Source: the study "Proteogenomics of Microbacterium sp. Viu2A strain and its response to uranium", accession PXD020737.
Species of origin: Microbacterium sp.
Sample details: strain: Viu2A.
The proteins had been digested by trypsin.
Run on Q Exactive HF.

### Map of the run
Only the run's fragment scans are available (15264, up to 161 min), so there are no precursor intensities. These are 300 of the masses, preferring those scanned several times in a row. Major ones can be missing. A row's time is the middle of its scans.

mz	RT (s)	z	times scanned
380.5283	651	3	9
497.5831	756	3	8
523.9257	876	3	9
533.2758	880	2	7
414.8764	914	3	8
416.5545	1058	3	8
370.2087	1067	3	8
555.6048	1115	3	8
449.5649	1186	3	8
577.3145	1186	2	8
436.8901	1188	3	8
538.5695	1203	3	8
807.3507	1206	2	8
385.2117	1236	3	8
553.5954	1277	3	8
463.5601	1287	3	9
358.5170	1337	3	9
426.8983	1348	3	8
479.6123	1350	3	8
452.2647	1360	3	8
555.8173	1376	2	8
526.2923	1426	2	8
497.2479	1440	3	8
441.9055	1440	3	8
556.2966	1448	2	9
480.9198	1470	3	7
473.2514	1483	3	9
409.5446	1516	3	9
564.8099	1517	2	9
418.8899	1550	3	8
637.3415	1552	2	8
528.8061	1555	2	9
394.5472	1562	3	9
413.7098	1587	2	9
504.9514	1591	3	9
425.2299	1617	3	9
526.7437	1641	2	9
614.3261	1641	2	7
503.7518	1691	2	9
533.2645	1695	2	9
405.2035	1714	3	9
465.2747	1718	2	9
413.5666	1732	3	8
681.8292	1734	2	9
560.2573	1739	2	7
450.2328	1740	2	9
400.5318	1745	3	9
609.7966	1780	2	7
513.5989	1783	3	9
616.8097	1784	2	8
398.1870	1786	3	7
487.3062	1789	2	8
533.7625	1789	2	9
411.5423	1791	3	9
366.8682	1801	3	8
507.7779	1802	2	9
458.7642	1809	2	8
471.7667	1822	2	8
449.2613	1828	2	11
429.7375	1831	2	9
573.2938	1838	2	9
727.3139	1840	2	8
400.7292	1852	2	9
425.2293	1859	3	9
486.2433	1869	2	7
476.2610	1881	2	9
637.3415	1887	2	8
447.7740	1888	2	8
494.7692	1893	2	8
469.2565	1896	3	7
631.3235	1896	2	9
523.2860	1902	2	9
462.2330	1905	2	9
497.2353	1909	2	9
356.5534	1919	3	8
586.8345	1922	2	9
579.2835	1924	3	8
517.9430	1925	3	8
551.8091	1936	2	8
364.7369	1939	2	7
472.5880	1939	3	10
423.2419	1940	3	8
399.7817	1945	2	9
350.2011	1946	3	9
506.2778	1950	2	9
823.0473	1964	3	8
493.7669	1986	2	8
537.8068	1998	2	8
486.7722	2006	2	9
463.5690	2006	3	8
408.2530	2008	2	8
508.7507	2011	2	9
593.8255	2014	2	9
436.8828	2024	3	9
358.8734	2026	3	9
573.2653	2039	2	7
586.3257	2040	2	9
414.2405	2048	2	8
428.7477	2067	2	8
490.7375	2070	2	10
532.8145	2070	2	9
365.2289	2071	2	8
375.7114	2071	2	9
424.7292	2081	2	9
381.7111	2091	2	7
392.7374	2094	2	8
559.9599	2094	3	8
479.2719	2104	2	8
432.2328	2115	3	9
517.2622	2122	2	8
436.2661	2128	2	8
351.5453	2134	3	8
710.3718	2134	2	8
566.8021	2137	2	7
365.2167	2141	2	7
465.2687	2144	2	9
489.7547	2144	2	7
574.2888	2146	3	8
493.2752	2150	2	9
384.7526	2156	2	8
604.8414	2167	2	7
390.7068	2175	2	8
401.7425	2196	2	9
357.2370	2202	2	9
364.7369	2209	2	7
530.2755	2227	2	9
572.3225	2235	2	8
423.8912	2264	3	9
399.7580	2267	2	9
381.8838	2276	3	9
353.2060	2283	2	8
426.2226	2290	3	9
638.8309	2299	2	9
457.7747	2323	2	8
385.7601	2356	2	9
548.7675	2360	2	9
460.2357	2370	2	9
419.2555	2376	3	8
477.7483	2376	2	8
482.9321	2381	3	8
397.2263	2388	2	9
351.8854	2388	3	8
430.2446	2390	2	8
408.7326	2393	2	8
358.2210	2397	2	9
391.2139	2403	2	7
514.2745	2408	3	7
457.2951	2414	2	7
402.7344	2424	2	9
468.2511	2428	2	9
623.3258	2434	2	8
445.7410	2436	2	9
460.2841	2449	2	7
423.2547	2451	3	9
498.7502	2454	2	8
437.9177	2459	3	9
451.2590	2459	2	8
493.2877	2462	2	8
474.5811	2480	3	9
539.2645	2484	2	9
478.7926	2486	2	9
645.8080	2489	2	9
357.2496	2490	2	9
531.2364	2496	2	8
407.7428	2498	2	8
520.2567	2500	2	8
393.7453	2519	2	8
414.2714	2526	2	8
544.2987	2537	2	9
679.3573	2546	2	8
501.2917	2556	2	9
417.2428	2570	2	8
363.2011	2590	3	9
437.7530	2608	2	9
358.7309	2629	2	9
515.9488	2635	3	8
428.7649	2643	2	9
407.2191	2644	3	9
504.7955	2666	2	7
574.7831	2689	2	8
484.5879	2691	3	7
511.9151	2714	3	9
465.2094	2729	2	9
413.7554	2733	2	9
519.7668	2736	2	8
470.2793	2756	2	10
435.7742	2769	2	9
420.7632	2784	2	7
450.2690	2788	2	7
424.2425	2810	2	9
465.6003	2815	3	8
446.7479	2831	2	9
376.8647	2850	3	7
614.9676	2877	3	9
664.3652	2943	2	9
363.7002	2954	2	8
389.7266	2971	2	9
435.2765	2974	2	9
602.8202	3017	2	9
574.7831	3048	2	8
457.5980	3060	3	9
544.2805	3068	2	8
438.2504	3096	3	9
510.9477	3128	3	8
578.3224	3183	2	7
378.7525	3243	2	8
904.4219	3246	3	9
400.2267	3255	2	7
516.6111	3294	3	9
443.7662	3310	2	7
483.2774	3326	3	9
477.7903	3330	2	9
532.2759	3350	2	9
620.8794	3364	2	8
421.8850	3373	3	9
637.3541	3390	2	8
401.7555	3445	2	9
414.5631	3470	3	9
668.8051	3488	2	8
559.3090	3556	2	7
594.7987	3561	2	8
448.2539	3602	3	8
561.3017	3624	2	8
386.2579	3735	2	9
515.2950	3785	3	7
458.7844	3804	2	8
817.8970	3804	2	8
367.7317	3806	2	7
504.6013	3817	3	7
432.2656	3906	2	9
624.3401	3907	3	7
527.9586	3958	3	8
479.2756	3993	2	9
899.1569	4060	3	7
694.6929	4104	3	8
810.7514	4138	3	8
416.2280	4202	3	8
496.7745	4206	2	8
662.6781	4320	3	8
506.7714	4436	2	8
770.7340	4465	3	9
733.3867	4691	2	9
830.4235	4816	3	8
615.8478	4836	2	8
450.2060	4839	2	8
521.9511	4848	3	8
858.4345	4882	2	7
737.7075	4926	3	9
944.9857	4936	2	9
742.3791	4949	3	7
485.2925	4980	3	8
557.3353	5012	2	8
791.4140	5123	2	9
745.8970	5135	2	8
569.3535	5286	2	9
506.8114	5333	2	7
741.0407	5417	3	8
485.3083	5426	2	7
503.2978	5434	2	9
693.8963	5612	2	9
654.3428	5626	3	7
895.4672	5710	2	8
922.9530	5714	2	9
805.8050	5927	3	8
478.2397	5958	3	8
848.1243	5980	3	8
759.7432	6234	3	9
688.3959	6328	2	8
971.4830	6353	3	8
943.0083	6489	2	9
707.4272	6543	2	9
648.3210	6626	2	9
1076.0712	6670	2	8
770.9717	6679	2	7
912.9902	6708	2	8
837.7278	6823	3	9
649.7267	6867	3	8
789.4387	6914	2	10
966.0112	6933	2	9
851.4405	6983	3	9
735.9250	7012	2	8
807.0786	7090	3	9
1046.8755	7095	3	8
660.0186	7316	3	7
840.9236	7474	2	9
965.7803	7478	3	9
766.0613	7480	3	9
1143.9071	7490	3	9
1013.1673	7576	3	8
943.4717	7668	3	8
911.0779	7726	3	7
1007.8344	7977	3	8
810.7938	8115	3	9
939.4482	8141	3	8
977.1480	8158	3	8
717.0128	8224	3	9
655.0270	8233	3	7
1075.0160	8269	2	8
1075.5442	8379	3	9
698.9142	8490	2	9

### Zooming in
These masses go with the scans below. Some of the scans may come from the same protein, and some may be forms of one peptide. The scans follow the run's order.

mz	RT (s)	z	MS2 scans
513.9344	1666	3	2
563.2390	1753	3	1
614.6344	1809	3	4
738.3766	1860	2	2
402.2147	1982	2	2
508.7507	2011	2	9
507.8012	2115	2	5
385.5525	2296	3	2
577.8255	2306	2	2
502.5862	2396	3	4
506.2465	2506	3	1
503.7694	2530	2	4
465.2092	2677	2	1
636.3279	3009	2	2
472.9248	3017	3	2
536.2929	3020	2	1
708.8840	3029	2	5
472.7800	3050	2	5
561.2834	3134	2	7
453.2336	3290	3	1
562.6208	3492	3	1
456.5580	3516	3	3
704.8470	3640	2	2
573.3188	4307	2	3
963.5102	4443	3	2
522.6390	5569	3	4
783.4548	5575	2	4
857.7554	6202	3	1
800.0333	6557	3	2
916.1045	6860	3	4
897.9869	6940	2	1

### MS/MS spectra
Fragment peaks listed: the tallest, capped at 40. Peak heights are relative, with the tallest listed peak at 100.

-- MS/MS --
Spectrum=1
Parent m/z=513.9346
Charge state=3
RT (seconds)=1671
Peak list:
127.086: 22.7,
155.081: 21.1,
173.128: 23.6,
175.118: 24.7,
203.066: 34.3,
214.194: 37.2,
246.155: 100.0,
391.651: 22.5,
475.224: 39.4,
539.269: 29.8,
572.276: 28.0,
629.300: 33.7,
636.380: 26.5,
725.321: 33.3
Matched peaks:
ion	m/z
y1	175.118
y2	246.155
y5	475.224
y6	572.276
y7	629.300
b6-H2O	636.380
a2	173.128
int. GP-CO	127.086
int. GP	155.081
Best hit: SIRPVTAADGPGGDAR, 0.90
Protein: FAD-dependent oxidoreductase (MLI01_15730, A0A4Y4B4L3, Microbacterium maritypicum)

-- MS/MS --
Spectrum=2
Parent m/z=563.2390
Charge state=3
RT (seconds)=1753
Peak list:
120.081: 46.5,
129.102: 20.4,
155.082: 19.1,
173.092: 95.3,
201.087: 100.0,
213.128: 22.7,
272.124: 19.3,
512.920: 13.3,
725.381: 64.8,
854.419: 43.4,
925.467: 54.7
Matched peaks:
ion	m/z
b2	201.087
a2	173.092
Best hit: EASAAM(+15.99)DYESAAHYR, 0.60
Protein: UvrABC system protein C (uvrC, A0A4Y3QNL6, Microbacterium testaceum), if the peptide is right

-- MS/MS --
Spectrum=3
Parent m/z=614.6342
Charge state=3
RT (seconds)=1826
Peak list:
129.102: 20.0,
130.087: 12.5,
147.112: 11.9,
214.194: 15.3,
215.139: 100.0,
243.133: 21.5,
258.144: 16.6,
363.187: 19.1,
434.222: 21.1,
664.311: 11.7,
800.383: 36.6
Matched peaks:
ion	m/z
y1	147.112
y3	363.187
y4	434.222
y6	664.311
y14++	800.383
b2	243.133
y1-H2O	129.102
y1-NH3	130.087
y2-H2O	258.144
a2	215.139
Best hit: LEDEVHRAEVTEASEK, 0.90
Protein: Trigger factor (tig, A0AAD3X5Z6, Microbacterium maritypicum)

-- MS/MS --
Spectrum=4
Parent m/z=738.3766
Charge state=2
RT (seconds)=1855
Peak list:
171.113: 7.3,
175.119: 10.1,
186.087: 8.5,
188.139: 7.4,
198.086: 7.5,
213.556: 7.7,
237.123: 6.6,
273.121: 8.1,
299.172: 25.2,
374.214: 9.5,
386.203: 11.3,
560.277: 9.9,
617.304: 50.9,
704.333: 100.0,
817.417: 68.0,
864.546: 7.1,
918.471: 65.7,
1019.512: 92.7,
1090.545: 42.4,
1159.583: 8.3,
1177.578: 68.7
Matched peaks:
ion	m/z
y1	175.119
y3	374.214
y5	560.277
y6	617.304
y7	704.333
y8	817.417
y9	918.471
y10	1019.512
y11	1090.545
y12	1177.578
b2	171.113
b3	299.172
b4	386.203
int. GQ	186.087
int. GQS	273.121
Best hit: LGQSATTLSGGEAQR, 0.99
Protein: UvrABC system protein A (uvrA, A0AAD4A0N0, Microbacterium maritypicum)

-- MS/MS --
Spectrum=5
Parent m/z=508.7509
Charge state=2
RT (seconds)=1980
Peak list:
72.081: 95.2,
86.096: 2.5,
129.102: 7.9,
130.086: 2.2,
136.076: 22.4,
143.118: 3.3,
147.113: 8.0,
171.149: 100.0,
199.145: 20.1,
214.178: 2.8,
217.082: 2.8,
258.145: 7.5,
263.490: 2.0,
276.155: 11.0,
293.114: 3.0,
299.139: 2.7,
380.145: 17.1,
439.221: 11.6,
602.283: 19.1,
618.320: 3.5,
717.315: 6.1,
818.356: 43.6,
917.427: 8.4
Matched peaks:
ion	m/z
y1	147.113
y2	276.155
y3	439.221
y4	602.283
y5	717.315
y6	818.356
y7	917.427
b2	199.145
y1-H2O	129.102
y1-NH3	130.086
y2-H2O	258.145
a2	171.149
int. TD	217.082
int. YE	293.114
int. TDY	380.145
imm(V)	72.081
imm(Y)	136.076
Best hit: VVTDYYEK, 0.99
Protein: Aconitate hydratase A (F6W70_08850, A0AAD3X587, Microbacterium maritypicum)

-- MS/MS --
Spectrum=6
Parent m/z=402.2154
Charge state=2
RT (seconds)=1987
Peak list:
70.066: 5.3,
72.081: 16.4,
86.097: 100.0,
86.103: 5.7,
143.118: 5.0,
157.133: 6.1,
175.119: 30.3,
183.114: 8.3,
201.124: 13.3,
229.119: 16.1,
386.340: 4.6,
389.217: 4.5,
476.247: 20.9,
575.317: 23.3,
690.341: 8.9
Matched peaks:
ion	m/z
y1	175.119
y4	476.247
y5	575.317
y6	690.341
b2	229.119
a2	201.124
imm(V)	72.081
imm(L/I)	86.097
Best hit: LDVETAR, 0.95
Protein: ATP-binding protein (NMQ05_00705, A0ACD4B6Y7, Microbacterium maritypicum)

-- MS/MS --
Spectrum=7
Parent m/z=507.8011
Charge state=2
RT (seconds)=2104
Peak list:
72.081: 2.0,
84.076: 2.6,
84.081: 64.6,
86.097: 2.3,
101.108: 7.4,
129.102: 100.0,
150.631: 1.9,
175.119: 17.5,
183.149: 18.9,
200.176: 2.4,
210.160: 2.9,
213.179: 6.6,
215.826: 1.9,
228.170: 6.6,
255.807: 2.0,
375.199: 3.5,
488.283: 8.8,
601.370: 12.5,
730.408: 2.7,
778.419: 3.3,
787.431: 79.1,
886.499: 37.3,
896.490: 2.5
Matched peaks:
ion	m/z
y1	175.119
y3	375.199
y4	488.283
y5	601.370
y6	730.408
y7	787.431
y8	886.499
b2	228.170
b2-H2O	210.160
a1	101.108
a2	200.176
imm(V)	72.081
imm(K-NH3)	84.081
imm(L/I)	86.097
Best hit: KVGELLAER, 0.99
Protein: 50S ribosomal protein L18 (rplR, A0ACD4B450, Microbacterium maritypicum)

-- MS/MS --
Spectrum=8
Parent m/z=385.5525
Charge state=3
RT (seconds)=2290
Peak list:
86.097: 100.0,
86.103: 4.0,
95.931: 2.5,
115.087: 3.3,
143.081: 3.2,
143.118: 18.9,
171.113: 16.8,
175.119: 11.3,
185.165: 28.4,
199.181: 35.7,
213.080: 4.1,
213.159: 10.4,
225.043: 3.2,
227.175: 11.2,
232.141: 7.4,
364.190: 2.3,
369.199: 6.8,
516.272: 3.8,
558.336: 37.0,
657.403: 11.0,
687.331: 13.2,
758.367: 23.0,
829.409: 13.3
Matched peaks:
ion	m/z
y1	175.119
y2	232.141
y3	369.199
y4	516.272
y6	687.331
y7	758.367
y8	829.409
b2	227.175
a2	199.181
int. AA-CO	115.087
int. AA	143.081
int. VA-CO	143.118
int. VA	171.113
int. IV-CO	185.165
int. IV	213.159
imm(L/I)	86.097
Best hit: IIVAAGNFHGR, 0.99
Protein: ornithine aminotransferase (rocD, A0A4Y4BBV9, Microbacterium maritypicum)

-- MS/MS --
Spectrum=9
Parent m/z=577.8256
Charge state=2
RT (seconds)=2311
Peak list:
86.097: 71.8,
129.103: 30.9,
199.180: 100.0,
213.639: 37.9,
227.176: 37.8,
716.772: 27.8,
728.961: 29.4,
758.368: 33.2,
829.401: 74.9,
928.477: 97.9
Same neutral mass as scan 8, in a different charge state and at about the same time. The peaks in common include scan 8's b2, y7 and y8.
Matched peaks:
ion	m/z
y7	758.368
y8	829.401
y9	928.477
b2	227.176
a2	199.180
imm(L/I)	86.097
Best hit: IIVAAGNFHGR, 0.90
Protein: ornithine aminotransferase (rocD, A0A4Y4BBV9, Microbacterium maritypicum)

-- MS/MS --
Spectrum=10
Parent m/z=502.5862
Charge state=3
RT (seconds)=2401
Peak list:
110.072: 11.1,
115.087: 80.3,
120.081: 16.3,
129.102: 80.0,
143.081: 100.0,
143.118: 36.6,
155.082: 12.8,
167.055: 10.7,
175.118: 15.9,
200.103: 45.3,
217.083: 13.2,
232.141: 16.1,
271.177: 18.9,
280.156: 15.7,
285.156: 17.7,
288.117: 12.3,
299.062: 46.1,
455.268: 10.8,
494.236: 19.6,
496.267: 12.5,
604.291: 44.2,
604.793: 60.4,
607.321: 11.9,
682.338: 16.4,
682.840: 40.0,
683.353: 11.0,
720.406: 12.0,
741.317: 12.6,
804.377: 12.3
Matched peaks:
ion	m/z
y1	175.118
y5++	280.156
y11++	604.291
y13++	682.338
b2	143.081
b3	200.103
y7-NH3	804.377
a2	115.087
int. SE	217.083
int. SEA	288.117
imm(F)	120.081
y11++ 13C	604.793
Best hit: AAGVSEAVFDRGGNR, 0.90
Protein: 50S ribosomal protein L18 (rplR, A0ACD4B450, Microbacterium maritypicum)

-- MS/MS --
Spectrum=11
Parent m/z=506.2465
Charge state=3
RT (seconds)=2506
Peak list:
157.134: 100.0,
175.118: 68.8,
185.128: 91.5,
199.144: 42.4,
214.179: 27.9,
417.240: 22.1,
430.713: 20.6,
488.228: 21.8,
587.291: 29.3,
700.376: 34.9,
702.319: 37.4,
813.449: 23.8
Matched peaks:
ion	m/z
y1	175.118
y3	417.240
y7++	430.713
y8++	488.228
y12++	702.319
b2	185.128
a2	157.134
Best hit: LAELDDDGDRIER, 0.99
Protein: DNA repair protein RecN (recN, A0AAJ6AQU4, Microbacterium maritypicum)

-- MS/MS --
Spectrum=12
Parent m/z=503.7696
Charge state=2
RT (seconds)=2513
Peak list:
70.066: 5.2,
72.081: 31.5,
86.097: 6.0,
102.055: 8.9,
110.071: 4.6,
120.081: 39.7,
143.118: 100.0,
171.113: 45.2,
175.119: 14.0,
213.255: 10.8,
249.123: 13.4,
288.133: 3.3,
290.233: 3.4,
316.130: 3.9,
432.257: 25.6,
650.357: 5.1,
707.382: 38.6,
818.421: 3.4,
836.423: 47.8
Matched peaks:
ion	m/z
y1	175.119
y4	432.257
y6	650.357
y7	707.382
y8	836.423
b2	171.113
y8-H2O	818.421
a2	143.118
imm(V)	72.081
imm(E)	102.055
imm(F)	120.081
Best hit: AVEGFAGTVR, 0.99
Protein: UDP-N-acetylmuramate--L-alanine ligase (murC, A0AAD3X627, Microbacterium maritypicum)

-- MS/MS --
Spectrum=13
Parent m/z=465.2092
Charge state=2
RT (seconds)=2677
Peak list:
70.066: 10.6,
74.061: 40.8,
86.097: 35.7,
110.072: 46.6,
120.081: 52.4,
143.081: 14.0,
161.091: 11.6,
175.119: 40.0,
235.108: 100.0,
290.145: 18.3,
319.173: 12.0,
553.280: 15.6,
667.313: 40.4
Matched peaks:
ion	m/z
y1	175.119
y3	319.173
y5	553.280
y6	667.313
a2	235.108
imm(F)	120.081
Best hit: DFNSFGSR, 0.99
Protein: Aconitate hydratase A (F6W70_08850, A0AAD3X587, Microbacterium maritypicum)

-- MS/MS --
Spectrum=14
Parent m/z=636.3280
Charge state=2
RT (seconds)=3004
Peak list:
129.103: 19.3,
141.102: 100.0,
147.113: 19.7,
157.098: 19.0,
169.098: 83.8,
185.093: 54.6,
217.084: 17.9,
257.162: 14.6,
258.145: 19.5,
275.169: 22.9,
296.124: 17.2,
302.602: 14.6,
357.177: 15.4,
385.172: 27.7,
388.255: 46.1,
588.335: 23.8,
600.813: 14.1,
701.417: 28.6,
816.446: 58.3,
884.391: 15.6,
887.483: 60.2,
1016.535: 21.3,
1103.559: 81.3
Matched peaks:
ion	m/z
y1	147.113
y2	275.169
y3	388.255
y5	588.335
y6	701.417
y7	816.446
y8	887.483
y9	1016.535
y10	1103.559
y11++	600.813
b2	169.098
b4	385.172
b9	884.391
y1-H2O	129.103
y2-H2O	257.162
y2-NH3	258.145
a2	141.102
a4	357.177
int. PS-CO	157.098
int. PS	185.093
Best hit: APSEADLAEIQK, 0.85 or APSEADLAELQK, 0.15
The I/L forms fit the peaks equally well.
Protein: Signal recognition particle protein (ffh, A0ACD4B1I5, Microbacterium maritypicum)

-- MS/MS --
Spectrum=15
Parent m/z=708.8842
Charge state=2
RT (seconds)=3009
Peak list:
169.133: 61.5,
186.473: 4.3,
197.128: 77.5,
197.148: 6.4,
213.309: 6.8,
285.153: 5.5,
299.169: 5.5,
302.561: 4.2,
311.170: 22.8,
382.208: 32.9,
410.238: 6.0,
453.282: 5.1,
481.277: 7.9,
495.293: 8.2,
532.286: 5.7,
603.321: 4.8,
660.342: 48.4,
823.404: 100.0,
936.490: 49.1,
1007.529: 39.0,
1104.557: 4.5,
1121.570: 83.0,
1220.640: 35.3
Matched peaks:
ion	m/z
y4	532.286
y5	603.321
y6	660.342
y7	823.404
y8	936.490
y9	1007.529
y10	1121.570
y11	1220.640
b2	197.128
b4	410.238
b5	481.277
a2	169.133
a5	453.282
int. NAL	299.169
int. PVN	311.170
int. PVNA	382.208
int. PVNAL	495.293
Best hit: VPVNALYGAQTQR, 0.99
Protein: Fumarate hydratase class II (fumC, A0AAD3X3T4, Microbacterium maritypicum)

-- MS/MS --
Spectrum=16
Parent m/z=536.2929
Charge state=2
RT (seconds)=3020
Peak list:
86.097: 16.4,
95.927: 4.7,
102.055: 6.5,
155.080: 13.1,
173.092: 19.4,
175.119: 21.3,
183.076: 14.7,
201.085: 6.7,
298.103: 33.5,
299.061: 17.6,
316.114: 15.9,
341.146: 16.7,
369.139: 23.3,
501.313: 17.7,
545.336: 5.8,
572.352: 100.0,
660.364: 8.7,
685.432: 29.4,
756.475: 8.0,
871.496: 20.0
Matched peaks:
ion	m/z
y1	175.119
y4	501.313
y5	572.352
y6	685.432
y7	756.475
y8	871.496
b2	201.085
b3	316.114
b2-H2O	183.076
b3-H2O	298.103
b4-H2O	369.139
a1	102.055
a2	173.092
imm(L/I)	86.097
Best hit: EADAIAQVVR, 0.99
Protein: Ribosome-binding ATPase YchF (ychF, A0AAD3X3V4, Microbacterium maritypicum)

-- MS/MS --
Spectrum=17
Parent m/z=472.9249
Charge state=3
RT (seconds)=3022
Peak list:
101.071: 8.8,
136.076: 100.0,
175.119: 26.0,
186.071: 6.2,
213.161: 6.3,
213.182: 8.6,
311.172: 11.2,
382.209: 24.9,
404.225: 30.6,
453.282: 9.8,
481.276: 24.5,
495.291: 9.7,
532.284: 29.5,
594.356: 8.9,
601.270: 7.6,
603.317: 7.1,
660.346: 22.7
The same neutral mass as scan 15, in a different charge state and at about the same time. Shared peaks include that scan's b5, y4, y5 and y6.
Matched peaks:
ion	m/z
y1	175.119
y3	404.225
y4	532.284
y5	603.317
y6	660.346
b5	481.276
b6	594.356
a5	453.282
int. PVN	311.172
int. PVNA	382.209
int. PVNAL	495.291
imm(Q)	101.071
imm(Y)	136.076
Best hit: VPVNALYGAQTQR, 0.99
Protein: Fumarate hydratase class II (fumC, A0AAD3X3T4, Microbacterium maritypicum)

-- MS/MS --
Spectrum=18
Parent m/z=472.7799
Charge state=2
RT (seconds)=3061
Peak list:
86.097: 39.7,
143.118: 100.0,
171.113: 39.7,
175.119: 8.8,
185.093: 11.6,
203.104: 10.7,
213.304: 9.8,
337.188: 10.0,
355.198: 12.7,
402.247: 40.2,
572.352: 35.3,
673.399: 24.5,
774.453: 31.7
Matched peaks:
ion	m/z
y1	175.119
y4	402.247
y6	572.352
y7	673.399
y8	774.453
b2	171.113
b4-H2O	355.198
a2	143.118
int. TT-H2O	185.093
int. TT	203.104
imm(L/I)	86.097
Best hit: GITTVAGLGR, 0.99
Protein: a variant or close relative of Dihydrolipoyl dehydrogenase (pdhD, A0A4Y4B627, Microbacterium maritypicum)

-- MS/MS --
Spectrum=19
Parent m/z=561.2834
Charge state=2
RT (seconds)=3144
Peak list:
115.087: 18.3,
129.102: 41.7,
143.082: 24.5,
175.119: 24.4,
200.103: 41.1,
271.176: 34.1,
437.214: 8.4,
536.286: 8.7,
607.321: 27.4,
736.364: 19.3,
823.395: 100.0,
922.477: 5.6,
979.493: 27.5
Compared with scan 10, the neutral mass is about 384.18 Da lighter. The peaks in common include scan 10's b2, b3 and y1.
Matched peaks:
ion	m/z
y1	175.119
y3	437.214
y4	536.286
y5	607.321
y6	736.364
y7	823.395
y9	979.493
b2	143.082
b3	200.103
a2	115.087
Best hit: AAGVSEAVFDR, 0.99
Protein: 50S ribosomal protein L18 (rplR, A0ACD4B450, Microbacterium maritypicum)

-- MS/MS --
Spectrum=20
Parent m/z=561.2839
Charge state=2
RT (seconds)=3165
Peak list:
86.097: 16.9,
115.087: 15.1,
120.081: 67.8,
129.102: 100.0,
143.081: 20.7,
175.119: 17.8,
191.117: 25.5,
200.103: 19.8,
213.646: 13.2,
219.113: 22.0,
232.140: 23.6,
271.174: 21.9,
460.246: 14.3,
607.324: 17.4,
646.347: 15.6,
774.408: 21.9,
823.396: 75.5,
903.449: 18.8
Matched peaks:
ion	m/z
y1	175.119
y2	232.140
y4	460.246
y6	646.347
y8	774.408
y9	903.449
b2	219.113
a2	191.117
imm(L/I)	86.097
imm(F)	120.081
Best hit: FAEGASVLDGR, 0.98
Protein: DNA-(apurinic or apyrimidinic site) lyase (MLI01_08400, A0A4Y4B2F1, Microbacterium maritypicum)

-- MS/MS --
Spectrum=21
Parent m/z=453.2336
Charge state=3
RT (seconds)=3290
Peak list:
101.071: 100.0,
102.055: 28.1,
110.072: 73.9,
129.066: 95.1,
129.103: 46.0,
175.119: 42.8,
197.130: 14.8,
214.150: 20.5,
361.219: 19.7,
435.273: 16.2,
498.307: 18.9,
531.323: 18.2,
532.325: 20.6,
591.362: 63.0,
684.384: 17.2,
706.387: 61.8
Matched peaks:
ion	m/z
y1	175.119
y3	435.273
y5	591.362
y6	706.387
b2	129.066
a2	101.071
imm(E)	102.055
imm(H)	110.072
Best hit: GAELSGHDGVLFR, 0.90
Protein: 2,3,4,5-tetrahydropyridine-2,6-dicarboxylate N-succinyltransferase (dapD, A0AAD3ZZT7, Microbacterium maritypicum)

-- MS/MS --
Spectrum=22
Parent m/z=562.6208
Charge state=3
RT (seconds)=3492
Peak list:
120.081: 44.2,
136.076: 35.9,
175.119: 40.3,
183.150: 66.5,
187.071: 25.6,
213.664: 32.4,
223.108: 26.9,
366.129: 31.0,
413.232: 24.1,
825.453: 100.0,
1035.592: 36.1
Matched peaks:
ion	m/z
y1	175.119
y8	825.453
y8++	413.232
y10	1035.592
b2	187.071
int. SYD	366.129
imm(Y)	136.076
Best hit: DASYDVPLPAAGEPKR, 0.90
Protein: 2-methylcitrate dehydratase (PWF71_15145, A0AAJ5VAD7, Microbacterium maritypicum)

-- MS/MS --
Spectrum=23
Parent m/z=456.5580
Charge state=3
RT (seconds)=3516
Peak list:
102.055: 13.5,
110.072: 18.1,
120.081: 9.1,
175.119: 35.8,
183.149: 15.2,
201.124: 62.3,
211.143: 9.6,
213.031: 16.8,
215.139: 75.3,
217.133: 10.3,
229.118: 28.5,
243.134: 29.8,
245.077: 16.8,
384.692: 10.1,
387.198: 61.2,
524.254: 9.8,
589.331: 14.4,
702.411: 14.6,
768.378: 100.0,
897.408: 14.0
Matched peaks:
ion	m/z
y1	175.119
y3	387.198
y4	524.254
y6	768.378
y6++	384.692
b2	243.134
a2	215.139
int. DL-CO	201.124
int. DL	229.118
int. ED	245.077
imm(E)	102.055
imm(H)	110.072
imm(F)	120.081
Best hit: LEDLEPFHPDR, 0.99
Protein: Signal recognition particle protein (ffh, A0ACD4B1I5, Microbacterium maritypicum)

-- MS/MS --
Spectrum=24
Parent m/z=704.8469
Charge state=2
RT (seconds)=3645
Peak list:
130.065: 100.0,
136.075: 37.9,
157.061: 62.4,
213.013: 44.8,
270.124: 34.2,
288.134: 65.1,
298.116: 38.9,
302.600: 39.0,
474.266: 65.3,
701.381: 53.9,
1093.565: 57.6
Matched peaks:
ion	m/z
y4	474.266
y6	701.381
y9	1093.565
b2-H2O	298.116
a2	288.134
imm(Y)	136.075
Best hit: EWTYQNIAQQK, 0.90
Protein: Leucine--tRNA ligase (leuS, A0A4Y4B777, Microbacterium maritypicum)

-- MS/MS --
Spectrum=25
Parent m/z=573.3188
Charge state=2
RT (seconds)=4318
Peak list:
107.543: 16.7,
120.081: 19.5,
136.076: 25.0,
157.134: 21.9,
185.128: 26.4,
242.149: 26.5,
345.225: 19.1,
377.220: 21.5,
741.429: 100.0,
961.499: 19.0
Matched peaks:
ion	m/z
y3	345.225
y7	741.429
y9	961.499
b2	185.128
b3	242.149
a2	157.134
imm(Y)	136.076
Best hit: ALGYPLADAVR, 0.90
Protein: UDP-N-acetylmuramate--L-alanine ligase (murC, A0AAD3X627, Microbacterium maritypicum)

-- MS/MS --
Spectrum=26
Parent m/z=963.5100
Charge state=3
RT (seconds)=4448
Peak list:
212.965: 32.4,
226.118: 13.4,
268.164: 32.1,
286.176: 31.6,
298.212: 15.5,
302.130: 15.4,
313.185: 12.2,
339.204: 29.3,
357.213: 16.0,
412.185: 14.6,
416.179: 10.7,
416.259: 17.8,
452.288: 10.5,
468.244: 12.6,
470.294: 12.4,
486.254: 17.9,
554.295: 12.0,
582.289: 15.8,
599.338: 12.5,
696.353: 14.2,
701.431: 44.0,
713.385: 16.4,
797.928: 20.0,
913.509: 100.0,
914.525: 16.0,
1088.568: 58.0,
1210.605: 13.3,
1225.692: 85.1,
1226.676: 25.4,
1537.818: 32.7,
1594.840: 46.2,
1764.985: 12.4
Matched peaks:
ion	m/z
y4	416.259
y7	701.431
y9	913.509
y12	1225.692
y15	1537.818
y16	1594.840
y16++	797.928
y18	1764.985
y22++	1088.568
b3	298.212
b5	470.294
b6	599.338
b7	713.385
b5-H2O	452.288
b7-NH3	696.353
int. PQ	226.118
int. IGP	268.164
int. ALT	286.176
int. PSK	313.185
int. ALTA	357.213
int. TAEN	416.179
int. PQGEGI	582.289
Best hit: LALTAENPQGEGIGPNTPSKPDTAIGLAR, 0.90
Protein: Glycoside hydrolase family 13 protein (F6W70_11525, A0AAD3ZY46, Microbacterium maritypicum)

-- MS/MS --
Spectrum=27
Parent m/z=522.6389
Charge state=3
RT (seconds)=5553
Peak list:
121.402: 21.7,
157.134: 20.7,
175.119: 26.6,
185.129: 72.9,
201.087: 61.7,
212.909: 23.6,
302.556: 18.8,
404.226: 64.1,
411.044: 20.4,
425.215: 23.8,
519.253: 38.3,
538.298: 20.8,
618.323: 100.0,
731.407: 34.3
Matched peaks:
ion	m/z
y1	175.119
y3	404.226
y4	519.253
y5	618.323
y6	731.407
b2	185.129
a2	157.134
int. PAGAQ	425.215
int. PAGAQL	538.298
Best hit: IALPAGAQLIVDTQR, 0.90
Protein: Uncharacterized protein (F6W70_09220, A0A4Y4B7N7, Microbacterium maritypicum)

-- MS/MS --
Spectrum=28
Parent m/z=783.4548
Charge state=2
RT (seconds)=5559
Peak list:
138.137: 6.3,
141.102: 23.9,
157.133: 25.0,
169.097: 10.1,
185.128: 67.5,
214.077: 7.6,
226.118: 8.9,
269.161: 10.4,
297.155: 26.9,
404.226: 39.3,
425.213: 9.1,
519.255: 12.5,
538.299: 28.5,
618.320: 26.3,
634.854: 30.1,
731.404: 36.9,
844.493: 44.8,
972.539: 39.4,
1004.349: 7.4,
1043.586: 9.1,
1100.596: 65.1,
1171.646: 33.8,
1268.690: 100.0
Same neutral mass as scan 27, at another charge and at about the same time. Recurring here: that scan's b2, y3, y4, y5 and y6.
Matched peaks:
ion	m/z
y3	404.226
y4	519.255
y5	618.320
y6	731.404
y7	844.493
y8	972.539
y9	1043.586
y10	1100.596
y11	1171.646
y12	1268.690
y12++	634.854
b2	185.128
a2	157.133
int. PA-CO	141.102
int. PA	169.097
int. PAG	226.118
int. PAGA	297.155
int. PAGAQ	425.213
int. PAGAQL	538.299
Best hit: IALPAGAQLIVDTQR, 0.99
Protein: Uncharacterized protein (F6W70_09220, A0A4Y4B7N7, Microbacterium maritypicum)

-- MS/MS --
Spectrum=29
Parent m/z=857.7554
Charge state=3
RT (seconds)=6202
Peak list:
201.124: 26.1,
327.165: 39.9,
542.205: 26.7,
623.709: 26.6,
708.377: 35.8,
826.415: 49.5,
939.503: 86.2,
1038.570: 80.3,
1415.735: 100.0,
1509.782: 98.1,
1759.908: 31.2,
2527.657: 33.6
Matched peaks:
ion	m/z
y7	826.415
y8	939.503
y9	1038.570
y13	1509.782
b5-H2O	542.205
int. SL	201.124
Best hit: ESLDDFGAVGAPSTWVLSNHDVVR, 0.60
Protein: Glycoside hydrolase family 13 protein (F6W70_11525, A0AAD3ZY46, Microbacterium maritypicum), if the peptide is right

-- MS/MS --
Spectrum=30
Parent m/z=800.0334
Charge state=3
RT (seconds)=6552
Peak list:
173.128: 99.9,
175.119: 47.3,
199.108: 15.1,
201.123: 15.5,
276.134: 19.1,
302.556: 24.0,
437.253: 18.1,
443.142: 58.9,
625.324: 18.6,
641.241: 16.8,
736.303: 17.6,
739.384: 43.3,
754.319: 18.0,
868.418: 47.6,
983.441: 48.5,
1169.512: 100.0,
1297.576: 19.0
Matched peaks:
ion	m/z
y1	175.119
y3	437.253
y5	625.324
y6	739.384
y7	868.418
y8	983.441
y9	1169.512
y10	1297.576
b2	201.123
a2	173.128
int. PT	199.108
int. FQ	276.134
int. PDDD	443.142
int. PTPDDD	641.241
Best hit: SLPTPDDDIFQWDENSTYVR, 0.90
Protein: a variant or close relative of Aconitate hydratase A (F6W70_08850, A0AAD3X587, Microbacterium maritypicum)

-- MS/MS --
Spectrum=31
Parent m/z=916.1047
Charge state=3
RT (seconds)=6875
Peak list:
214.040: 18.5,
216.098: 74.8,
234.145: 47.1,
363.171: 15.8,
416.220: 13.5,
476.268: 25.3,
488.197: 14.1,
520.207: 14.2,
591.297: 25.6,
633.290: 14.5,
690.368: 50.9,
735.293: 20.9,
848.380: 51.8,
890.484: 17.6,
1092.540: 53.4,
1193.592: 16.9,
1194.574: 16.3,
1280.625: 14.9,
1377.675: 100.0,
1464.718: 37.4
Matched peaks:
ion	m/z
y2	234.145
y4	476.268
y5	591.297
y6	690.368
y8	890.484
y10	1092.540
y11	1193.592
y12	1280.625
y13	1377.675
y14	1464.718
b2	216.098
b3	363.171
b6	735.293
b7	848.380
int. PSTSD	488.197
int. FEQD	520.207
Best hit: SQFEQDILSYASPSTSDSIVDLESK, 0.99
Protein: Aconitate hydratase A (F6W70_08850, A0AAD3X587, Microbacterium maritypicum)

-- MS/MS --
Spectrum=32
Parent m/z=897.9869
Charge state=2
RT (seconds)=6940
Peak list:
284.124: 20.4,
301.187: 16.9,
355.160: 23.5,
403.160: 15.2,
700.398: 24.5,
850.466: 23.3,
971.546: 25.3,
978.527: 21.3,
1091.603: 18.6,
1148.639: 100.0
Matched peaks:
ion	m/z
y3	301.187
y8	850.466
y9	978.527
y10	1091.603
y11	1148.639
Best hit: IGFDTLGLQTYLTAGPK, 0.90
Protein: Ribosome-binding ATPase YchF (ychF, A0AAD3X3V4, Microbacterium maritypicum)

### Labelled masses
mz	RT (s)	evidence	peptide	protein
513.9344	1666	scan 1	SIRPVTAADGPGGDAR	FAD-dependent oxidoreductase (A0A4Y4B4L3)
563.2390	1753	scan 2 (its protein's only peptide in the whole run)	EASAAM(+15.99)DYESAAHYR (uncertain)	uvrC, if the peptide is right (rests on one peptide)
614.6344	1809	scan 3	LEDEVHRAEVTEASEK	tig
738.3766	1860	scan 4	LGQSATTLSGGEAQR	uvrA
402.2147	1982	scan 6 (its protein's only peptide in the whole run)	LDVETAR	ATP-binding protein (A0ACD4B6Y7) (rests on one peptide)
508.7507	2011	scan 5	VVTDYYEK	Aconitate hydratase A (A0AAD3X587)
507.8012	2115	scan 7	KVGELLAER	rplR
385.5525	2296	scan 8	IIVAAGNFHGR	rocD
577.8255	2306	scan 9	IIVAAGNFHGR	rocD
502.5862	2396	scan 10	AAGVSEAVFDRGGNR	rplR
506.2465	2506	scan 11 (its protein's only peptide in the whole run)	LAELDDDGDRIER	recN (rests on one peptide)
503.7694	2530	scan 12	AVEGFAGTVR	murC
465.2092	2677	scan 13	DFNSFGSR	Aconitate hydratase A (A0AAD3X587)
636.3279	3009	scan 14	APSEADLAEIQK	ffh
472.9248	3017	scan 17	VPVNALYGAQTQR	fumC
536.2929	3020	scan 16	EADAIAQVVR	ychF
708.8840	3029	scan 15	VPVNALYGAQTQR	fumC
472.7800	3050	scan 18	GITTVAGLGR	a variant or close relative of pdhD
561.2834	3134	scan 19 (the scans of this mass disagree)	AAGVSEAVFDR	rplR
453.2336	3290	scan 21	GAELSGHDGVLFR	dapD
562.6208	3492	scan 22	DASYDVPLPAAGEPKR	2-methylcitrate dehydratase (A0AAJ5VAD7)
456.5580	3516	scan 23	LEDLEPFHPDR	ffh
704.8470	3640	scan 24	EWTYQNIAQQK	leuS
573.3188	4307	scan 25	ALGYPLADAVR	murC
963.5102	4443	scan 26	LALTAENPQGEGIGPNTPSKPDTAIGLAR	Glycoside hydrolase family 13 protein (A0AAD3ZY46)
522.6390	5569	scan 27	IALPAGAQLIVDTQR	Uncharacterized protein (A0A4Y4B7N7)
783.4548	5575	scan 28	IALPAGAQLIVDTQR	Uncharacterized protein (A0A4Y4B7N7)
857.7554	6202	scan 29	ESLDDFGAVGAPSTWVLSNHDVVR (uncertain)	Glycoside hydrolase family 13 protein (A0AAD3ZY46), if the peptide is right
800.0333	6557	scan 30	SLPTPDDDIFQWDENSTYVR	a variant or close relative of Aconitate hydratase A (A0AAD3X587)
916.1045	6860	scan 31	SQFEQDILSYASPSTSDSIVDLESK	Aconitate hydratase A (A0AAD3X587)
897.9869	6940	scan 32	IGFDTLGLQTYLTAGPK	ychF

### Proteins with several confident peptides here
- Scans 5, 13, 30 and 31: 4 peptides of Aconitate hydratase A (F6W70_08850, A0AAD3X587, Microbacterium maritypicum) or of its close relatives.
- Scans 7, 10 and 19: 3 peptides of 50S ribosomal protein L18 (rplR, A0ACD4B450, Microbacterium maritypicum). These scans cover residues 75-83 and 86-100 of its 119 residues.
- Scans 12 and 25: 2 peptides of UDP-N-acetylmuramate--L-alanine ligase (murC, A0AAD3X627, Microbacterium maritypicum). These scans cover residues 297-317 of its 466 residues.
- Scans 14 and 23: 2 peptides of Signal recognition particle protein (ffh, A0ACD4B1I5, Microbacterium maritypicum). These scans cover residues 283-293 and 503-514 of its 519 residues.
- Scans 16 and 32: 2 peptides of Ribosome-binding ATPase YchF (ychF, A0AAD3X3V4, Microbacterium maritypicum). These scans cover residues 96-105 and 266-282 of its 357 residues.